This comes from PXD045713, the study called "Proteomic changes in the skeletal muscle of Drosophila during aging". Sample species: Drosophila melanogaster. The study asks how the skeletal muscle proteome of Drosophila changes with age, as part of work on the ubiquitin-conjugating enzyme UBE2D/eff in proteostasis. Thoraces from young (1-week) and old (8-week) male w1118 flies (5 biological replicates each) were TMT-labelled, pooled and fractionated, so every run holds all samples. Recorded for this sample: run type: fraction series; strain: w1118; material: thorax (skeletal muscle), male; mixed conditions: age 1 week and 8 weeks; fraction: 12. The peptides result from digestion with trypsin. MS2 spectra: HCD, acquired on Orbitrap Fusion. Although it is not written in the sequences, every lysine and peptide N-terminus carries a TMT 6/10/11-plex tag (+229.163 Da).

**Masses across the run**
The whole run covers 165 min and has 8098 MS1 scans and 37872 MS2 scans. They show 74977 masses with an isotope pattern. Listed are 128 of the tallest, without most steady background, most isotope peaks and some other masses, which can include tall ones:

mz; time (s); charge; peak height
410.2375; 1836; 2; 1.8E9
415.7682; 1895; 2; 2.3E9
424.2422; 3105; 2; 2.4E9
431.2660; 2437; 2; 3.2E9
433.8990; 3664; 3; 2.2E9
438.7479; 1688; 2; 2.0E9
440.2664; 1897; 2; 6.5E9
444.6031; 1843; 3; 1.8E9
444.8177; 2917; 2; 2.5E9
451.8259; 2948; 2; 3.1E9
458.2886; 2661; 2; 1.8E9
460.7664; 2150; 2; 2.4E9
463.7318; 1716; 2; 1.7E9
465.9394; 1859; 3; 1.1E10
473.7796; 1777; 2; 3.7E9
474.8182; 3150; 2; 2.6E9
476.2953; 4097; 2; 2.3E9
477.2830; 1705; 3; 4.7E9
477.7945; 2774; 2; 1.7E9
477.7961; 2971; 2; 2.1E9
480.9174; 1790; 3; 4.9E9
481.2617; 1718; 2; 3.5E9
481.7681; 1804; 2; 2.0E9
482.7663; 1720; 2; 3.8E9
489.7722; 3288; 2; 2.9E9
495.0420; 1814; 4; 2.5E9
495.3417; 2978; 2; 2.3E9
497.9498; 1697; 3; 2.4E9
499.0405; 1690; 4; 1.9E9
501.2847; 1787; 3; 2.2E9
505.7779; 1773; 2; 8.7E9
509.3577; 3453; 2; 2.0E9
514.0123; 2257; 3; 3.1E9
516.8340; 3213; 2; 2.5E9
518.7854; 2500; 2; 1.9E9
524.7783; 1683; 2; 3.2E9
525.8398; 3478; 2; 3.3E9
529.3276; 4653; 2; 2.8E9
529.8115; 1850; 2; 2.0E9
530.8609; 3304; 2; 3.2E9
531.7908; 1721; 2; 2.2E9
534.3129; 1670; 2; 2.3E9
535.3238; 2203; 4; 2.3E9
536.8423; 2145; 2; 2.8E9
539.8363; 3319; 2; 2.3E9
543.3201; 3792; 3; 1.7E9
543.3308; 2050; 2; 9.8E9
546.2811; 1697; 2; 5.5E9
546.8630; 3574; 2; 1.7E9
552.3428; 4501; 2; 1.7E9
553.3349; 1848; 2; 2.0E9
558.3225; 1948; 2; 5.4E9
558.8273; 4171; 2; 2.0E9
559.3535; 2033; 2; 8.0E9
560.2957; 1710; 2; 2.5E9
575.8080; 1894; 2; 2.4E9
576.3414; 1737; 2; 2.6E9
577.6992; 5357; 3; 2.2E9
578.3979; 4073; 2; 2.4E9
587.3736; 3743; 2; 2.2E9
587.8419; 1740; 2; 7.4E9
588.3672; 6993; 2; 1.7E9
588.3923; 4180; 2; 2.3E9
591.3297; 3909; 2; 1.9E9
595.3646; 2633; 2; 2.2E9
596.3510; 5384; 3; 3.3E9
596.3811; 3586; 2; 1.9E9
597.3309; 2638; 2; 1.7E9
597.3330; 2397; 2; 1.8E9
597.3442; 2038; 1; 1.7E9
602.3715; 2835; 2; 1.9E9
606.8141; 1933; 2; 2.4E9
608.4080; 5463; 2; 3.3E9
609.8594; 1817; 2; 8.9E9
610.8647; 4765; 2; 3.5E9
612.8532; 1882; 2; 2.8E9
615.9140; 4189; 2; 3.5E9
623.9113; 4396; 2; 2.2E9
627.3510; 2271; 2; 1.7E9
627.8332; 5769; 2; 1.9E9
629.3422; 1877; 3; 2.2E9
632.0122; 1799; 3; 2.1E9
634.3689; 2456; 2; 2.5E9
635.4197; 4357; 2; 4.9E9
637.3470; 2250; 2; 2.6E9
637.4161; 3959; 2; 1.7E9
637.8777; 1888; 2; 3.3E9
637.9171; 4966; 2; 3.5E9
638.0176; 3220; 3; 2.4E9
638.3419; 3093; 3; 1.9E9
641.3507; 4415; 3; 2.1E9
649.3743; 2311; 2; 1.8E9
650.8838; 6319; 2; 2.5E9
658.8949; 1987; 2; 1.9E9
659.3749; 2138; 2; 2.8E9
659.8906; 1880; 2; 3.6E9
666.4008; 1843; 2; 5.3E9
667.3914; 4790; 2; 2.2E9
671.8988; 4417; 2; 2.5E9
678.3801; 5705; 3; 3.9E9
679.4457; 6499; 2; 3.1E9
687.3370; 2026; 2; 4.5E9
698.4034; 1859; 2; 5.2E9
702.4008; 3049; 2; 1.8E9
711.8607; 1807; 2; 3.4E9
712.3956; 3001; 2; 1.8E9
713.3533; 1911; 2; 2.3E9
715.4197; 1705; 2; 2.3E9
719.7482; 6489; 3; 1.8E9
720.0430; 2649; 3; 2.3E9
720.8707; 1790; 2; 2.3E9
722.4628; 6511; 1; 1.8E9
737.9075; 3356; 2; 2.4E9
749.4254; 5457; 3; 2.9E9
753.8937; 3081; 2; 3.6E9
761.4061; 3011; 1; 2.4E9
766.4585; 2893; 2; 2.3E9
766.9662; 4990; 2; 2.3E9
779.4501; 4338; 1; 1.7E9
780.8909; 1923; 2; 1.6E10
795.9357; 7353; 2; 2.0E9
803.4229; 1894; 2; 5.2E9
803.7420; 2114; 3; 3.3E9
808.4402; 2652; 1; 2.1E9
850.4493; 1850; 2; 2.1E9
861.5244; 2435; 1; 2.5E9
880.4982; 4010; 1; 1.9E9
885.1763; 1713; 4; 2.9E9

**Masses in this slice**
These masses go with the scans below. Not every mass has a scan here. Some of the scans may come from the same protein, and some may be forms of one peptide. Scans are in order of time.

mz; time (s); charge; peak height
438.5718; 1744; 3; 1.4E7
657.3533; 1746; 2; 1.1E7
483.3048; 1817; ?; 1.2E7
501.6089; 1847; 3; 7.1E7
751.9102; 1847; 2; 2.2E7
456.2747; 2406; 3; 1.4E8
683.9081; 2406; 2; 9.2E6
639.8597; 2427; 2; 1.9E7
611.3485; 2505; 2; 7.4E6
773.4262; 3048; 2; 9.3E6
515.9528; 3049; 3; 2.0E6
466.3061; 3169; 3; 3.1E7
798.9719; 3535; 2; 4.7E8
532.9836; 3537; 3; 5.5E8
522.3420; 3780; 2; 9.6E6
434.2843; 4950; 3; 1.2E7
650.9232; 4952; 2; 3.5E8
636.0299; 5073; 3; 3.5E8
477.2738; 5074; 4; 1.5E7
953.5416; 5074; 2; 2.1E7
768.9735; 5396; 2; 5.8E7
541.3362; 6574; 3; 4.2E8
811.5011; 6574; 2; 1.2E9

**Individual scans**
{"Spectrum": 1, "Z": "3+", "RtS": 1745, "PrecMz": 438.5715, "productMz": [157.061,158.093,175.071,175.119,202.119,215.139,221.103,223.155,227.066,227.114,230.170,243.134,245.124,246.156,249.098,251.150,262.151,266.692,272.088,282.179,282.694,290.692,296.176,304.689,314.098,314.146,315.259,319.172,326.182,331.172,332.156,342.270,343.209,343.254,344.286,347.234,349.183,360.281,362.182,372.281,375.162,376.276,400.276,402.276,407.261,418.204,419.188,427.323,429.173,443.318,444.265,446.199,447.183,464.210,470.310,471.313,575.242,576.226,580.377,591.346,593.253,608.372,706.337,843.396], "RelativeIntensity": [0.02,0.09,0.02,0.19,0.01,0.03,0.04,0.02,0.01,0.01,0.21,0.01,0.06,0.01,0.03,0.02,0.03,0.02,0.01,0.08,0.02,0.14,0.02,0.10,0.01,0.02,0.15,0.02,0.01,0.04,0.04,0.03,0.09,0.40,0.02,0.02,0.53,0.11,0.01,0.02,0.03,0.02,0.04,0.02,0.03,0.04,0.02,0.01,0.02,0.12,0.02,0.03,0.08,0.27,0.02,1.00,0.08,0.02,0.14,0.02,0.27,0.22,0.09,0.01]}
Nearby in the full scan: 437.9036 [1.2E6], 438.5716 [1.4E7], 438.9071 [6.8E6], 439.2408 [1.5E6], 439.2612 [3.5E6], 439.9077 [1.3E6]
Assignments: y(1) +R 175.119; y(2) +S 262.151; y(3) +S 349.183; y(4) +D 464.210; y(5) +E 593.253; y(6) +L 706.337; y(7) +H 843.396; b(1) +I 343.254; b(2) +Q 471.313; b(3) +H 608.372; b(3)^2 304.689; y(1)-NH3 158.093; y(2)-NH3 245.124; y(3)-H2O 331.172; y(3)-NH3 332.156; y(4)-H2O 446.199; y(4)-NH3 447.183; y(5)-H2O 575.242; y(5)-NH3 576.226; b(3)-NH3 591.346; b(3)-NH3^2 296.176; a(1) 315.259; a(2) 443.318; a(3) 580.377; internal SS-H2O 157.061; internal SS 175.071; internal LE-CO 215.139; internal HL-CO 223.155; internal LE 243.134; internal HL 251.150; whole tag 230.170
Shortlist: {"IQHLEDSSR": 0.99}

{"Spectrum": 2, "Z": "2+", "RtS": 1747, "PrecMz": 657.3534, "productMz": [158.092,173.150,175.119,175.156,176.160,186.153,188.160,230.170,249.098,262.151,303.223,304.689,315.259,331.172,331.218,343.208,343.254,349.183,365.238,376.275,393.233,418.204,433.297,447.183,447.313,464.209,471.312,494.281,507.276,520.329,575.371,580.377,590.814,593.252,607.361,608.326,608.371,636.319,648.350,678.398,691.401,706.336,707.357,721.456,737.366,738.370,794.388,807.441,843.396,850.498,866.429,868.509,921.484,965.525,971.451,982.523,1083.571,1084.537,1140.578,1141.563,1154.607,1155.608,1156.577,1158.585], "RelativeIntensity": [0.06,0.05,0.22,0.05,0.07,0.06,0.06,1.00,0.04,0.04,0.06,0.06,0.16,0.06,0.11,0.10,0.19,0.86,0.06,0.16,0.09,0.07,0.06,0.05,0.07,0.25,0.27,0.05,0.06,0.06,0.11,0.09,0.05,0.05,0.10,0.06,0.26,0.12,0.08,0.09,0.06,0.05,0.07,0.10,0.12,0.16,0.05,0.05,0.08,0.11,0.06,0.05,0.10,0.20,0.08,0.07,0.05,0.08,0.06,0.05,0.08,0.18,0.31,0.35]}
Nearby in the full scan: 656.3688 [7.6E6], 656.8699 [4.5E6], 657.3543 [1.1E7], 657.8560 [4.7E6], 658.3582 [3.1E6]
The same neutral mass as scan 1, in a different charge state and at about the same time. Recurring here: scan 1's b(3), y(1), y(2), y(3), y(4), y(5), y(6) and y(7).
Assignments: y(1) +R 175.119; y(2) +S 262.151; y(3) +S 349.183; y(4) +D 464.209; y(5) +E 593.252; y(6) +L 706.336; y(7) +H 843.396; y(8) +Q 971.451; b(1) +I 343.254; b(2) +Q 471.312; b(3) +H 608.371; b(4) +L 721.456; b(5) +E 850.498; b(6) +D 965.525; y(1)-NH3 158.092; y(3)-H2O 331.172; y(4)-NH3 447.183; a(1) 315.259; a(3) 580.377; precursor-H2O^2 648.350; whole tag 230.170
Shortlist: {"IQHLEDSSR": 0.99}

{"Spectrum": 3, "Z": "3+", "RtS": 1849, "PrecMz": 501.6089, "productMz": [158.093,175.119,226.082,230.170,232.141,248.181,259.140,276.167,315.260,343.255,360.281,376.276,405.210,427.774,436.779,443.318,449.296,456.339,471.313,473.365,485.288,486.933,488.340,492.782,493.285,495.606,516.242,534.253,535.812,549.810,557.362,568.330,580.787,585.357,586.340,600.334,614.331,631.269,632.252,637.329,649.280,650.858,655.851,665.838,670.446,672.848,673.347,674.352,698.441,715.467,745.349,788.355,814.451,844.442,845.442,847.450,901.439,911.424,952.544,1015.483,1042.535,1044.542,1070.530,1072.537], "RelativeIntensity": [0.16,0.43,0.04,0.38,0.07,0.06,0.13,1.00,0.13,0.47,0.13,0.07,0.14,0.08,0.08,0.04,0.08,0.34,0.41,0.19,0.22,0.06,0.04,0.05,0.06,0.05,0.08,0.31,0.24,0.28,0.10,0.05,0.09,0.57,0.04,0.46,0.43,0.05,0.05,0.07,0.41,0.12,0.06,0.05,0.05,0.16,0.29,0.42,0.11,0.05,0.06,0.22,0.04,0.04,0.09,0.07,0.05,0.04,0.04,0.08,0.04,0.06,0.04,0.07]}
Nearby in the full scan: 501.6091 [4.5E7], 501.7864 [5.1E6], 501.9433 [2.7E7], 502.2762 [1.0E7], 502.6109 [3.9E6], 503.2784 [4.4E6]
Assignments: y(1) +R 175.119; y(2) +T 276.167; y(3) +E 405.210; y(4) +E 534.253; y(5) +D 649.280; y(9)^2 580.787; b(1) +L 343.255; b(2) +Q 471.313; b(3) +N 585.357; b(4) +I 698.441; b(5)^2 +R 427.774; b(6)^2 +D 485.288; b(7)^2 +E 549.810; b(8)^2 +E 614.331; y(1)-NH3 158.093; y(2)-NH3 259.140; y(4)-H2O 516.242; y(5)-H2O 631.269; y(5)-NH3 632.252; y(6)-NH3 788.355; y(7)-NH3 901.439; y(8)-NH3 1015.483; b(3)-NH3 568.330; b(6)-NH3 952.544; b(9)-H2O^2 655.851; a(1) 315.260; a(2) 443.318; a(3) 557.362; a(4) 670.446; precursor-H2O^3 495.606; whole tag 230.170
Shortlist: {"LQNIRDEETR": 0.99}

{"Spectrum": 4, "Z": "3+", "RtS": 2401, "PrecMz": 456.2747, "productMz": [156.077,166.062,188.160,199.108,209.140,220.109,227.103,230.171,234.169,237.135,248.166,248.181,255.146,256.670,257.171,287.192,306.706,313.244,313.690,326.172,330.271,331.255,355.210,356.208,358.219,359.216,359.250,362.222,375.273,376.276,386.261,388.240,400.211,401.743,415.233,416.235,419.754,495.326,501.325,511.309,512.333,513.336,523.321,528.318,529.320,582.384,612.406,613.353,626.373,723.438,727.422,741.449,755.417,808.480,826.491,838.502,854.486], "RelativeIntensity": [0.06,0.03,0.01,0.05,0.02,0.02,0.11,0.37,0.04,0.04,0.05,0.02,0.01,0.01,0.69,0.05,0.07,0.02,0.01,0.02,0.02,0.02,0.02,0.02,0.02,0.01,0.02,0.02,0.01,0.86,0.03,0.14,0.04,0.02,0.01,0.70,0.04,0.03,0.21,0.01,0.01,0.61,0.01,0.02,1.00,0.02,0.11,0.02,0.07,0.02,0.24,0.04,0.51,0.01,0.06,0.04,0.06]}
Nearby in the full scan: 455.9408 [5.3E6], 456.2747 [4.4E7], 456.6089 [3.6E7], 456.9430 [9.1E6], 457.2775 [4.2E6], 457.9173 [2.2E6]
Assignments: y(1) +K 376.276; y(2) +H 513.336; y(2)^2 257.171; y(3) +V 612.406; y(3)^2 306.706; y(4) +E 741.449; y(5) +P 838.502; y(5)^2 419.754; b(1) +G 287.192; b(2) +E 416.235; b(3) +L 529.320; b(4) +P 626.373; b(5) +E 755.417; b(6) +V 854.486; y(1)-NH3 359.250; y(2)-H2O 495.326; y(4)-H2O 723.438; y(4)-H2O^2 362.222; b(3)-H2O 511.309; a(2) 388.240; a(3) 501.325; a(5) 727.422; a(6) 826.491; internal PE-CO 199.108; internal VH-CO 209.140; internal PE 227.103; internal VH 237.135; internal PEV 326.172; whole tag 230.171
Shortlist: {"GELPEVHK": 0.99}

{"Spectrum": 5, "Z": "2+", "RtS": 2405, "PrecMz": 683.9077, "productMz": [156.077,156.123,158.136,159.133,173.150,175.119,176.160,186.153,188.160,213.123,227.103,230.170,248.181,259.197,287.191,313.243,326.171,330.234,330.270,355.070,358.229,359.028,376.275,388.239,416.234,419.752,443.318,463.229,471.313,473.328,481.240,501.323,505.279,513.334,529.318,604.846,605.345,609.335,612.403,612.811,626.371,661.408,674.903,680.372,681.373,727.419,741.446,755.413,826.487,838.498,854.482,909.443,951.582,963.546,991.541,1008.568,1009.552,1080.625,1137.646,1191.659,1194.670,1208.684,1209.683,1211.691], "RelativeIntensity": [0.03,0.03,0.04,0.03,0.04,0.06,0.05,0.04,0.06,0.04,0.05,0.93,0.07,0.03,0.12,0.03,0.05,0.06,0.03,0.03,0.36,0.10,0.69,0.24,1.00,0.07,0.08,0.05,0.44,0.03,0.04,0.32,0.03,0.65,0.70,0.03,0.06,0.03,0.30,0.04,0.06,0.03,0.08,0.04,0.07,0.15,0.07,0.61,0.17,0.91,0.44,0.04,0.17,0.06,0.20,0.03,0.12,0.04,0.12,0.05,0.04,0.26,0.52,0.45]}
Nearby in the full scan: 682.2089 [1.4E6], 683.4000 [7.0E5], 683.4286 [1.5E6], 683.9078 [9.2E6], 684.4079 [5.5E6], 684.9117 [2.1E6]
The same neutral mass as scan 4, at another charge and at about the same time. Recurring here: scan 4's b(5), b(6), y(1), y(2), y(3), y(4), y(5) and y(5)^2.
Assignments: y(1) +K 376.275; y(2) +H 513.334; y(3) +V 612.403; y(4) +E 741.446; y(5) +P 838.498; y(5)^2 419.752; y(6) +L 951.582; y(7) +E 1080.625; b(1) +G 287.191; b(2) +E 416.234; b(3) +L 529.318; b(4) +P 626.371; b(5) +E 755.413; b(6) +V 854.482; b(7) +H 991.541; a(1) 259.197; a(2) 388.239; a(3) 501.323; a(5) 727.419; a(6) 826.487; a(7) 963.546; precursor-H2O^2 674.903; internal PE 227.103; internal PEV 326.171; internal PEVH 463.229; whole tag 230.170
Shortlist: {"GELPEVHK": 0.99}

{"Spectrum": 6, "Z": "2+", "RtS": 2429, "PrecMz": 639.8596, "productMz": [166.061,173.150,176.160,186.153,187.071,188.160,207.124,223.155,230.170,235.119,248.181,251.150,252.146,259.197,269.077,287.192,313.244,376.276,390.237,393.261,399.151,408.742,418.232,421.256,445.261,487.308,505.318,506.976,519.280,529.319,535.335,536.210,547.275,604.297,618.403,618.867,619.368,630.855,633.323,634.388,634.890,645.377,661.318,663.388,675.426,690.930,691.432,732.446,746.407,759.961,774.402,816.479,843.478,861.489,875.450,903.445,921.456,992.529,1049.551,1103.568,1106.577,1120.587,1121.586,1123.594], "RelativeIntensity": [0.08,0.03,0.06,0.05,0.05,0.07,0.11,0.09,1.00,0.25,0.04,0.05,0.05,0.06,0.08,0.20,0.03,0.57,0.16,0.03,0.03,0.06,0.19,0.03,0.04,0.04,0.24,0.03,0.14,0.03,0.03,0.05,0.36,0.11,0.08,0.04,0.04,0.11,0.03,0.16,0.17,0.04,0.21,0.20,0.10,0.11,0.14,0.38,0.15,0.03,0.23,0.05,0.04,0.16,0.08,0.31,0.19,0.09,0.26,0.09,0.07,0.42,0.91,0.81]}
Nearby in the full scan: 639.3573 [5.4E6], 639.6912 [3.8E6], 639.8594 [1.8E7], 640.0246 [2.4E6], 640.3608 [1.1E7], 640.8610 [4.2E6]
Assignments: y(1) +K 376.276; y(2) +E 505.318; y(3) +L 618.403; y(4) +G 675.426; y(5) +G 732.446; y(6) +E 861.489; y(7) +M 992.529; b(1) +G 287.192; b(2) +M 418.232; b(3) +E 547.275; b(4) +G 604.297; b(5) +G 661.318; b(6) +L 774.402; b(7) +E 903.445; y(2)-H2O 487.308; y(6)-H2O 843.478; a(1) 259.197; a(2) 390.237; a(3) 519.280; a(5) 633.323; a(6) 746.407; a(7) 875.450; precursor-H2O^2 630.855; whole tag 230.170
Shortlist: {"GMEGGLEK": 0.99}

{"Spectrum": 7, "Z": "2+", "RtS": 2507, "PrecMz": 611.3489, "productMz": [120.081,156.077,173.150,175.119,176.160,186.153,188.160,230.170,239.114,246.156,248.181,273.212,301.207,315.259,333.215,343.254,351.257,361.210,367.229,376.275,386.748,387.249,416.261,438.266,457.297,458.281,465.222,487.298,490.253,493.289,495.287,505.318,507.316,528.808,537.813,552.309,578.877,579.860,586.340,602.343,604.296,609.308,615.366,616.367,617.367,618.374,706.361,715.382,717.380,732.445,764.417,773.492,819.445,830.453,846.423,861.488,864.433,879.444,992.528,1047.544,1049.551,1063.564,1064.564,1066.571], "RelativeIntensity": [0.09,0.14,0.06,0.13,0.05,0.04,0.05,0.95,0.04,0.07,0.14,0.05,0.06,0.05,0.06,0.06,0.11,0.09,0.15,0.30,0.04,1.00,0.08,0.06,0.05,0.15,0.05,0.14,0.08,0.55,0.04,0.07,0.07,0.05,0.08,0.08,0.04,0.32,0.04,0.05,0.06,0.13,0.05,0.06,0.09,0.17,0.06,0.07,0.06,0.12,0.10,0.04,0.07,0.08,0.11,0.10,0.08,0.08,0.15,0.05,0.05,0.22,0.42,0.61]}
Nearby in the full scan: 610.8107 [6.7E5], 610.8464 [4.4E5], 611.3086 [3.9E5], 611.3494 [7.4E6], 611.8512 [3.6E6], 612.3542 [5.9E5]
Compared with scan 6, this peptide measures about 57.02 Da lighter. The peaks in common include that scan's y(1), y(2), y(5) and y(6). Moved by the same mass: scan 6's b(2) to 361.210 (b(1) here), b(3) to 490.253 (b(2) here), b(5) to 604.296 (b(4) here), b(6) to 717.380 (b(5) here), b(7) to 846.423 (b(6) here).
Assignments: y(1) +K 376.275; y(2) +E 505.318; y(5) +GGL 732.445; y(6) +E 861.488; b(1) +M 361.210; b(2) +E 490.253; b(4) +GG 604.296; b(5) +L 717.380; b(6) +E 846.423; a(1) 333.215; precursor-H2O^2 602.343; whole tag 230.170
Shortlist: {"MEGGLEK": 0.90}

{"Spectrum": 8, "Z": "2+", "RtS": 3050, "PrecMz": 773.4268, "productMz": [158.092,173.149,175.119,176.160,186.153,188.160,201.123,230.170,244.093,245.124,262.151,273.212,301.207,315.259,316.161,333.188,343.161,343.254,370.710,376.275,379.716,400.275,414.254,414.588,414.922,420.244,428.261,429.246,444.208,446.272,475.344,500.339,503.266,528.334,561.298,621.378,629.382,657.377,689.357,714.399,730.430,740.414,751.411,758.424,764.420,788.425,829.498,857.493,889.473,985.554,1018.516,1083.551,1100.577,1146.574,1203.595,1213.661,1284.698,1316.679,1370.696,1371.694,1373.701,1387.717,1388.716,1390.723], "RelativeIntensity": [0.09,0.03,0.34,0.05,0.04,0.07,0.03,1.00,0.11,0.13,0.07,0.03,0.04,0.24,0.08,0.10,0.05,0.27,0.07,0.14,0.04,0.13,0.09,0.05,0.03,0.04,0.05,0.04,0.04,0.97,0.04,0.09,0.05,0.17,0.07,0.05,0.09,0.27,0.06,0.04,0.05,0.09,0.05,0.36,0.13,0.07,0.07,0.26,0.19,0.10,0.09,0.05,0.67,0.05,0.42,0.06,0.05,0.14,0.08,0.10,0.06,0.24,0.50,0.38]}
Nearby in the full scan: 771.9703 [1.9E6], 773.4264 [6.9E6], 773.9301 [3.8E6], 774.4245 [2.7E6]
Assignments: y(1) +R 175.119; y(2) +S 262.151; y(3) +A 333.188; y(4) +I 446.272; y(5) +D 561.298; y(6) +Q 689.357; y(7) +V 788.425; y(8) +T 889.473; y(9) +E 1018.516; y(10) +Q 1146.574; y(11) +G 1203.595; b(1) +L 343.254; b(2) +G 400.275; b(3) +Q 528.334; b(4) +E 657.377; b(5) +T 758.424; b(6) +V 857.493; b(7) +Q 985.554; b(8) +D 1100.577; b(9) +I 1213.661; b(10) +A 1284.698; y(1)-NH3 158.092; y(2)-NH3 245.124; y(3)-NH3 316.161; y(4)-H2O 428.261; y(4)-NH3 429.246; b(5)-H2O 740.414; b(8)-NH3 1083.551; a(1) 315.259; a(3) 500.339; a(4) 629.382; a(5) 730.430; a(6) 829.498; precursor-H2O^2 764.420; internal TV 201.123; internal QD 244.093; internal VQD 343.161; internal TVQD 444.208; whole tag 230.170
Shortlist: {"LGQETVQDIASR": 0.99}

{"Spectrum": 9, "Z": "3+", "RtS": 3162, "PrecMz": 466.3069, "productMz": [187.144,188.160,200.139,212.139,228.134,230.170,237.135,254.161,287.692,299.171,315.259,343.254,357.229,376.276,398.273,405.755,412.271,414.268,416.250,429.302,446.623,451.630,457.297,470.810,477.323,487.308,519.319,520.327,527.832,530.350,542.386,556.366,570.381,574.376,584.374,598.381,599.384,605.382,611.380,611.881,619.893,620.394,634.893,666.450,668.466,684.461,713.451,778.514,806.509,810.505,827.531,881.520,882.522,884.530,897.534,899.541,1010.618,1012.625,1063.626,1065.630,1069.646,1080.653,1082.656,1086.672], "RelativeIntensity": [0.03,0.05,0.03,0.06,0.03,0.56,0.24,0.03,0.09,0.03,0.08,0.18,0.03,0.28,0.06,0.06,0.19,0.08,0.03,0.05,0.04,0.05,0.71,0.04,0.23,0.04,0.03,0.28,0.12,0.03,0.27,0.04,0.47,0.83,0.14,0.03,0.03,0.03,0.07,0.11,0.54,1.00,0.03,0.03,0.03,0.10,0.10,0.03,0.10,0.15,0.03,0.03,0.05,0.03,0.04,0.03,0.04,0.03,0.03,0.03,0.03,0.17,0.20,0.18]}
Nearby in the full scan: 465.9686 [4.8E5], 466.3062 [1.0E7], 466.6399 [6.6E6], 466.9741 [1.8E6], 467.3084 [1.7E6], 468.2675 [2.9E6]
Assignments: y(1) +K 376.276; y(2) +T 477.323; y(3) +P 574.376; y(3)^2 287.692; y(5) +PR 827.531; y(5)^2 414.268; y(6)^2 +L 470.810; y(7)^2 +N 527.832; b(1) +L 343.254; b(2) +N 457.297; b(3) +L 570.381; b(5)^2 +PR 412.271; y(3)-H2O 556.366; y(4)-NH3 713.451; y(4)-NH3^2 357.229; y(5)-NH3 810.505; y(5)-NH3^2 405.755; y(7)-NH3^2 519.319; b(5)-NH3 806.509; a(1) 315.259; a(2) 429.302; a(3) 542.386; internal NL-CO 200.139; internal NL 228.134; internal PR 254.161; whole tag 230.170
Shortlist: {"LNLPRPTK": 0.99}

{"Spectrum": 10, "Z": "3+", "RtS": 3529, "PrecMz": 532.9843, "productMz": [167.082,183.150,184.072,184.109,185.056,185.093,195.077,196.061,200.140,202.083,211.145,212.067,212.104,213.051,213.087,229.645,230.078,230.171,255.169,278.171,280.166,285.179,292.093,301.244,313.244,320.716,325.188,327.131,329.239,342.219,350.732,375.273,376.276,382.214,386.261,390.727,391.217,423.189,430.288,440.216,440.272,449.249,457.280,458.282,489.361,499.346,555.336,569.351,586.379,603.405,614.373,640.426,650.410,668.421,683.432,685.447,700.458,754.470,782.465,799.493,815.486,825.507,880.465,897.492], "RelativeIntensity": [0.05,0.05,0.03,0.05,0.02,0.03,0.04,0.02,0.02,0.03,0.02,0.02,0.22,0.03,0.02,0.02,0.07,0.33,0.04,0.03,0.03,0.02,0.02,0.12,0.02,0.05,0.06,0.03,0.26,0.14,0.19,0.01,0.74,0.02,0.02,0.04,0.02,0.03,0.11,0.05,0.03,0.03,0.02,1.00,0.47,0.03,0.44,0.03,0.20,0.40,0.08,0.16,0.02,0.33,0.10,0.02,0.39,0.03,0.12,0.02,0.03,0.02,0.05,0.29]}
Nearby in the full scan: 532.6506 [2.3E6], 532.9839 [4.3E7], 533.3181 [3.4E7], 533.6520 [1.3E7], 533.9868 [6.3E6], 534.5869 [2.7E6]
Assignments: y(1) +K 376.276; y(2) +L 489.361; y(3) +N 603.405; y(4) +P 700.458; y(4)^2 350.732; y(5) +D 815.486; b(1) +V 329.239; b(2) +E 458.282; b(3) +P 555.336; b(4) +I 668.421; b(5) +N 782.465; b(6) +D 897.492; y(3)-NH3 586.379; y(4)-NH3 683.432; y(4)-NH3^2 342.219; b(2)-H2O 440.272; b(4)-H2O 650.410; b(6)-NH3 880.465; a(1) 301.244; a(2) 430.288; a(4) 640.426; a(5) 754.470; internal PI-CO 183.150; internal PN-CO 184.109; internal DP-CO 185.093; internal ND-CO 202.083; internal PI 211.145; internal PN 212.104; internal DP 213.087; internal ND 230.078; internal PIN 325.188; internal NDP 327.131; internal PIND 440.216; whole tag 230.171
Shortlist: {"VEPINDPNLK": 0.99}

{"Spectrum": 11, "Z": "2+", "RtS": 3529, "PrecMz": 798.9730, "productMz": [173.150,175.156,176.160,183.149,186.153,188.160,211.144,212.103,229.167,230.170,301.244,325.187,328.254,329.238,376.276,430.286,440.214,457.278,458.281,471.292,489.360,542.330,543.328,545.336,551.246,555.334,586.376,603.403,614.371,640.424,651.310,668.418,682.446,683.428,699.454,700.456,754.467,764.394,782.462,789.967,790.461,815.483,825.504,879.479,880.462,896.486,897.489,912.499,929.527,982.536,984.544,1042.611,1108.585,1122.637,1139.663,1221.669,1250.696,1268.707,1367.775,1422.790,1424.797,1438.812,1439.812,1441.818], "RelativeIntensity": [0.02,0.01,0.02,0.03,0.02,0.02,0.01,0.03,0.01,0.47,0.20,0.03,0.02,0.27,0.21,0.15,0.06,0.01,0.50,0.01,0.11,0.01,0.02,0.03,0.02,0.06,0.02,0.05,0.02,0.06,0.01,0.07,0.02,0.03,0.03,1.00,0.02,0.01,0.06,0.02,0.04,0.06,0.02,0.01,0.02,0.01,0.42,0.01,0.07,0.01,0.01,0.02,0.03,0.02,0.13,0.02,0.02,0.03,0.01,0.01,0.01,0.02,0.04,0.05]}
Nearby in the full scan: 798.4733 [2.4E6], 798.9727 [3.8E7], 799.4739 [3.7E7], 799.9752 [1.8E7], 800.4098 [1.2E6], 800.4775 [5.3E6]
Same neutral mass as scan 10, at another charge and at about the same time. The peaks in common include scan 10's b(4), b(5), b(6), y(1), y(2), y(3), y(4) and y(5).
Assignments: y(1) +K 376.276; y(2) +L 489.360; y(3) +N 603.403; y(4) +P 700.456; y(5) +D 815.483; y(6) +N 929.527; y(7) +I 1042.611; y(8) +P 1139.663; y(9) +E 1268.707; b(1) +V 329.238; b(2) +E 458.281; b(3) +P 555.334; b(4) +I 668.418; b(5) +N 782.462; b(6) +D 897.489; b(8) +PN 1108.585; b(9) +L 1221.669; y(3)-NH3 586.376; y(4)-H2O 682.446; y(4)-NH3 683.428; y(6)-NH3 912.499; y(8)-NH3 1122.637; y(9)-H2O 1250.696; b(6)-H2O 879.479; b(6)-NH3 880.462; a(1) 301.244; a(2) 430.286; a(4) 640.424; a(5) 754.467; precursor-H2O^2 789.967; precursor-NH3^2 790.461; internal PI-CO 183.149; internal PI 211.144; internal PN 212.103; internal PIN 325.187; internal PIND 440.214; internal PINDPN 651.310; whole tag 230.170
Shortlist: {"VEPINDPNLK": 0.99}

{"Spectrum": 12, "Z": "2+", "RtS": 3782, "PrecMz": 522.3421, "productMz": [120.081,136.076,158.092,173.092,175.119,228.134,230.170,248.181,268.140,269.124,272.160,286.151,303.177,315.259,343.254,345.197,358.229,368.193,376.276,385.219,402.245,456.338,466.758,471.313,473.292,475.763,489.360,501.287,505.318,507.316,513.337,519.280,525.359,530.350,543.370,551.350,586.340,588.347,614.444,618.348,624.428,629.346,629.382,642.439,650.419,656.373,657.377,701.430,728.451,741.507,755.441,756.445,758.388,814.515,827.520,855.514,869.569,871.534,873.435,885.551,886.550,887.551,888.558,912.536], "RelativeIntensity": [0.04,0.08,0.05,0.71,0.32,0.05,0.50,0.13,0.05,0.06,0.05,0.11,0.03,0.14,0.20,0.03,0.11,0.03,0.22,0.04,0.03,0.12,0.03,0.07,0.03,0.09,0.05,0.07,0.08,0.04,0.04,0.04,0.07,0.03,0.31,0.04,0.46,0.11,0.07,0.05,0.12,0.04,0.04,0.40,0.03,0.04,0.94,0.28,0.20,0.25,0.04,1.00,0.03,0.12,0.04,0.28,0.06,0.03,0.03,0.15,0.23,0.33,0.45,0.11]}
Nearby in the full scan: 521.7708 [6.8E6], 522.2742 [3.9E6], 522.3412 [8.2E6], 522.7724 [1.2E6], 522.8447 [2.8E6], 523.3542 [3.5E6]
Assignments: y(1) +R 175.119; y(2) +Q 303.177; y(3) +V 402.245; y(5) +SV 588.347; y(6) +L 701.430; b(1) +I 343.254; b(2) +L 456.338; b(3) +S 543.370; b(4) +V 642.439; b(5) +V 741.507; b(6) +Q 869.569; y(1)-NH3 158.092; y(2)-NH3 286.151; y(3)-NH3 385.219; b(3)-H2O 525.359; b(4)-H2O 624.428; a(1) 315.259; a(4) 614.444; precursor-H2O^2 513.337; whole tag 230.170
Shortlist: {"ILSVVQR": 0.85, "LISVVQR": 0.10}

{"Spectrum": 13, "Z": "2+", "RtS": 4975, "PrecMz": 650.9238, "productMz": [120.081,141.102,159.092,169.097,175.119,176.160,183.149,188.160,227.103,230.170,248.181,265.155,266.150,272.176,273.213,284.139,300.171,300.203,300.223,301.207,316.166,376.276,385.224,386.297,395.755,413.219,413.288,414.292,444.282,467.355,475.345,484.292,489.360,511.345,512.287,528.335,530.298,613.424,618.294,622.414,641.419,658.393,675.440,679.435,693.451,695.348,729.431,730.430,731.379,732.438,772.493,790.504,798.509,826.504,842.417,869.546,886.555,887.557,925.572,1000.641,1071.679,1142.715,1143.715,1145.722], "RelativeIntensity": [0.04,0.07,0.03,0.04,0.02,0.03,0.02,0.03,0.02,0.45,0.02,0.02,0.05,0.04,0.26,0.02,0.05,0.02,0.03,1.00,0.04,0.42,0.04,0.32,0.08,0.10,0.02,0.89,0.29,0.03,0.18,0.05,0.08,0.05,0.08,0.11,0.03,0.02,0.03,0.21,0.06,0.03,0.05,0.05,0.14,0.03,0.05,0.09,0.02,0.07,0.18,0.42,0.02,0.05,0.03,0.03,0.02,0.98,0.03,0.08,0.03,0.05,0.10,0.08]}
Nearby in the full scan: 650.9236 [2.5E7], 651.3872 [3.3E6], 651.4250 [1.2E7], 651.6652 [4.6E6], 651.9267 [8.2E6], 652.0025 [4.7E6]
Assignments: y(1) +K 376.276; y(2) +V 475.345; y(3) +F 622.414; y(4) +A 693.451; y(5) +P 790.504; y(5)^2 395.755; y(6) +P 887.557; y(6)^2 444.282; y(7) +L 1000.641; b(1) +A 301.207; b(2) +L 414.292; b(3) +P 511.345; b(5) +PA 679.435; b(6) +F 826.504; b(7) +V 925.572; y(4)-H2O 675.440; a(1) 273.213; a(2) 386.297; a(6) 798.509; internal PA-CO 141.102; internal PA 169.097; internal PPA 266.150; internal PAF 316.166; internal PPAF 413.219; internal PPAFV 512.287; imm. F 120.081; whole tag 230.170
Shortlist: {"ALPPAFVK": 0.99}

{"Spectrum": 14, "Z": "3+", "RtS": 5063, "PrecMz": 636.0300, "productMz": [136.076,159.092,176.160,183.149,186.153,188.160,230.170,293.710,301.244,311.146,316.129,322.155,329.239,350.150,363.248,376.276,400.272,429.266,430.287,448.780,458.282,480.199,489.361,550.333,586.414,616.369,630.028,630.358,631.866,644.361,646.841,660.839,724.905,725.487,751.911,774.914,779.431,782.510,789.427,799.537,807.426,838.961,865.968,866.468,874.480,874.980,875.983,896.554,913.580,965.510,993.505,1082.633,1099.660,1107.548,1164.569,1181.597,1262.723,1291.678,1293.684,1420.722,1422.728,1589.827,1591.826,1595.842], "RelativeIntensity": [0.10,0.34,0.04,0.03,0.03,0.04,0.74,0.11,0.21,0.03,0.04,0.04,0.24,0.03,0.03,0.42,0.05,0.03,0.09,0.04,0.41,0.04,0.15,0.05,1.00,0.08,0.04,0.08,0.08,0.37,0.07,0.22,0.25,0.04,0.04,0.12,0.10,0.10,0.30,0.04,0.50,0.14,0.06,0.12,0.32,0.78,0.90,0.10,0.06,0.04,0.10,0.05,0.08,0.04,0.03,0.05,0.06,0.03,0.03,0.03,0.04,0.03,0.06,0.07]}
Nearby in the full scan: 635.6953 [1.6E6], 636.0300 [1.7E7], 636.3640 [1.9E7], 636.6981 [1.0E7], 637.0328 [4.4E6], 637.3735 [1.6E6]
Assignments: y(1) +K 376.276; y(2) +L 489.361; y(3) +P 586.414; y(3)^2 293.710; y(5) +GR 799.537; y(5)^2 400.272; y(6) +N 913.580; y(7) +W 1099.660; y(7)^2 550.333; y(8) +Y 1262.723; y(8)^2 631.866; y(9)^2 +W 724.905; y(10)^2 +E 789.427; b(1) +V 329.239; b(2) +E 458.282; b(3) +W 644.361; b(4) +Y 807.426; b(5) +W 993.505; b(6) +N 1107.548; b(7) +G 1164.569; b(8)^2 +R 660.839; y(4)-NH3 725.487; y(4)-NH3^2 363.248; y(5)-NH3 782.510; y(6)-NH3 896.554; y(6)-NH3^2 448.780; y(7)-NH3 1082.633; a(1) 301.244; a(2) 430.287; a(3) 616.369; a(4) 779.431; a(5) 965.510; precursor-H2O^3 630.028; precursor-NH3^3 630.358; internal EW 316.129; internal WY-CO 322.155; internal WY 350.150; imm. Y 136.076; imm. W 159.092; whole tag 230.170
Shortlist: {"VEWYWNGRPLK": 0.99}

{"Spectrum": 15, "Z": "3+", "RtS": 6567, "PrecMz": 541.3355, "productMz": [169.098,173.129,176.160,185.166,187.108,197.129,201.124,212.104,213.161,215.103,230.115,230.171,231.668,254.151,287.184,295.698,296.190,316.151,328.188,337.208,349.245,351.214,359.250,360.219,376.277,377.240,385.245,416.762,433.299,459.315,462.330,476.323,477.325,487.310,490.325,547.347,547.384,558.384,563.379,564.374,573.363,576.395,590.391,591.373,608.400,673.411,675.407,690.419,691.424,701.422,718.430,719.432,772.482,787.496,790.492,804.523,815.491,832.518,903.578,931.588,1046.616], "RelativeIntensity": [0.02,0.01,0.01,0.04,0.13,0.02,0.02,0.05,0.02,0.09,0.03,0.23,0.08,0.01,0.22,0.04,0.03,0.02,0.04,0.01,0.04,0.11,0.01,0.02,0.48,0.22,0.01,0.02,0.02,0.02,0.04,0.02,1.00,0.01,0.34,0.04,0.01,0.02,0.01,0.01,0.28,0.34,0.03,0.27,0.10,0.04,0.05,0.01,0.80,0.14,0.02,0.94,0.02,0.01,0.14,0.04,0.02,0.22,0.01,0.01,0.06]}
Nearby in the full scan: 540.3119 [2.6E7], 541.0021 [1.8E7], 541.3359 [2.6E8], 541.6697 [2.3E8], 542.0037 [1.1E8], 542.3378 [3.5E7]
Assignments: y(1) +K 376.277; y(2) +T 477.325; y(3) +V 576.395; y(4) +D 691.424; y(5) +V 790.492; y(6) +I 903.578; b(1) +F 377.240; b(2) +I 490.325; b(3) +T 591.373; b(4) +Q 719.432; b(5) +I 832.518; b(6) +V 931.588; b(7) +D 1046.616; y(1)-NH3 359.250; y(2)-H2O 459.315; y(3)-H2O 558.384; y(4)-H2O 673.411; y(4)-H2O^2 337.208; y(5)-H2O 772.482; b(3)-H2O 573.363; b(4)-H2O 701.422; b(5)-NH3 815.491; a(1) 349.245; a(2) 462.330; a(3) 563.379; a(5) 804.523; internal VT-CO 173.129; internal IV-CO 185.166; internal VD-CO 187.108; internal VT 201.124; internal TQ-H2O 212.104; internal IV 213.161; internal VD 215.103; internal TQ 230.115; internal DVT 316.151; internal IVD 328.188; whole tag 230.171
Shortlist: {"FITQIVDVTK": 0.99}

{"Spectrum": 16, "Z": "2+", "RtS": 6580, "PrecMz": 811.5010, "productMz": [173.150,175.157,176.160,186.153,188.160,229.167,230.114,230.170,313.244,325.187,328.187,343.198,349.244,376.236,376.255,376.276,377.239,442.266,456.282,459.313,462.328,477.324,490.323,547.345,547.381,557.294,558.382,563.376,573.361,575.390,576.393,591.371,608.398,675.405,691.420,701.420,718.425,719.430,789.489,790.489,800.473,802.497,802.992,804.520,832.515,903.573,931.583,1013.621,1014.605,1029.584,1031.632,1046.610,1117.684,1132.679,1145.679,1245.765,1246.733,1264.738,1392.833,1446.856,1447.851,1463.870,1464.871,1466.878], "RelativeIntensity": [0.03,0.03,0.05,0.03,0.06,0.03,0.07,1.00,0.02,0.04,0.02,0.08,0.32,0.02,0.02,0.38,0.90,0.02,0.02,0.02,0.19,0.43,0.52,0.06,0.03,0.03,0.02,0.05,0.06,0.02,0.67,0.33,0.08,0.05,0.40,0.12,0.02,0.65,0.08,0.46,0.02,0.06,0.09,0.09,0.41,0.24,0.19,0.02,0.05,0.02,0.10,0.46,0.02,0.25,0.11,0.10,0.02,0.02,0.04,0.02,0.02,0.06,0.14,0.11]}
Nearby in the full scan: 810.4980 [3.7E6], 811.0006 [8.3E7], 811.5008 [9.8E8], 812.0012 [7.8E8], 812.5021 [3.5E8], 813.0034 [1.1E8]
The same neutral mass as scan 15, in a different charge state and at about the same time. The peaks in common include that scan's b(6), b(7), y(1), y(2), y(3), y(4), y(5) and y(6).
Assignments: y(1) +K 376.276; y(2) +T 477.324; y(3) +V 576.393; y(4) +D 691.420; y(5) +V 790.489; y(6) +I 903.573; y(7) +Q 1031.632; y(8) +T 1132.679; y(9) +I 1245.765; b(1) +F 377.239; b(2) +I 490.323; b(3) +T 591.371; b(4) +Q 719.430; b(5) +I 832.515; b(6) +V 931.583; b(7) +D 1046.610; b(8) +V 1145.679; b(9) +T 1246.733; y(2)-H2O 459.313; y(3)-H2O 558.382; y(7)-H2O 1013.621; y(7)-NH3 1014.605; b(3)-H2O 573.361; b(4)-H2O 701.420; b(7)-NH3 1029.584; a(1) 349.244; a(2) 462.328; a(3) 563.376; a(5) 804.520; a(8) 1117.684; precursor-H2O^2 802.497; precursor-NH3^2 802.992; internal TQ 230.114; internal ITQ-H2O 325.187; internal IVD 328.187; internal ITQ 343.198; internal TQIV 442.266; internal ITQI 456.282; whole tag 230.170
Shortlist: {"FITQIVDVTK": 0.99}

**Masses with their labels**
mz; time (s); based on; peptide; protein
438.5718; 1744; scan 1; IQHLEDSSR; sls
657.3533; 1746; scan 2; IQHLEDSSR; sls
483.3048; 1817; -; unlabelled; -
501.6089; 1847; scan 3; LQNIRDEETR; a variant or close relative of sls
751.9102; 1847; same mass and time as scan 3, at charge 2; LQNIRDEETR; a variant or close relative of sls
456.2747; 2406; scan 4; GELPEVHK; a variant or close relative of sls
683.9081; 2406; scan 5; GELPEVHK; a variant or close relative of sls
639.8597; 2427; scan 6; GMEGGLEK; sls
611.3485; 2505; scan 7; MEGGLEK; sls
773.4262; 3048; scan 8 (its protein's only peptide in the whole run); LGQETVQDIASR; MED30 (rests on one peptide)
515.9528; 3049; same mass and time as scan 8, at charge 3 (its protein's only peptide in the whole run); LGQETVQDIASR; MED30 (rests on one peptide)
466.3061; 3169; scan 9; LNLPRPTK; sls
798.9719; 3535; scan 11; VEPINDPNLK; sls
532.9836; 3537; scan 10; VEPINDPNLK; sls
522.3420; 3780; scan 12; ILSVVQR; sls
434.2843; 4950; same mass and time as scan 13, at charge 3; ALPPAFVK; sls
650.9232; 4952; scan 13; ALPPAFVK; sls
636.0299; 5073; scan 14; VEWYWNGRPLK; sls
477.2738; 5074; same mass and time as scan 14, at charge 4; VEWYWNGRPLK; sls
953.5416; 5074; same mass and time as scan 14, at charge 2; VEWYWNGRPLK; sls
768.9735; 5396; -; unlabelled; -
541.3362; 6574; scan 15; FITQIVDVTK; sls
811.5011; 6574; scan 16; FITQIVDVTK; sls

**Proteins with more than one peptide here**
- Scans 1, 2, 3, 4, 5, 6, 7, 9, 10, 11, 12, 13, 14, 15 and 16: 11 peptides of Titin (sls, Q9I7U4) or of its close relatives.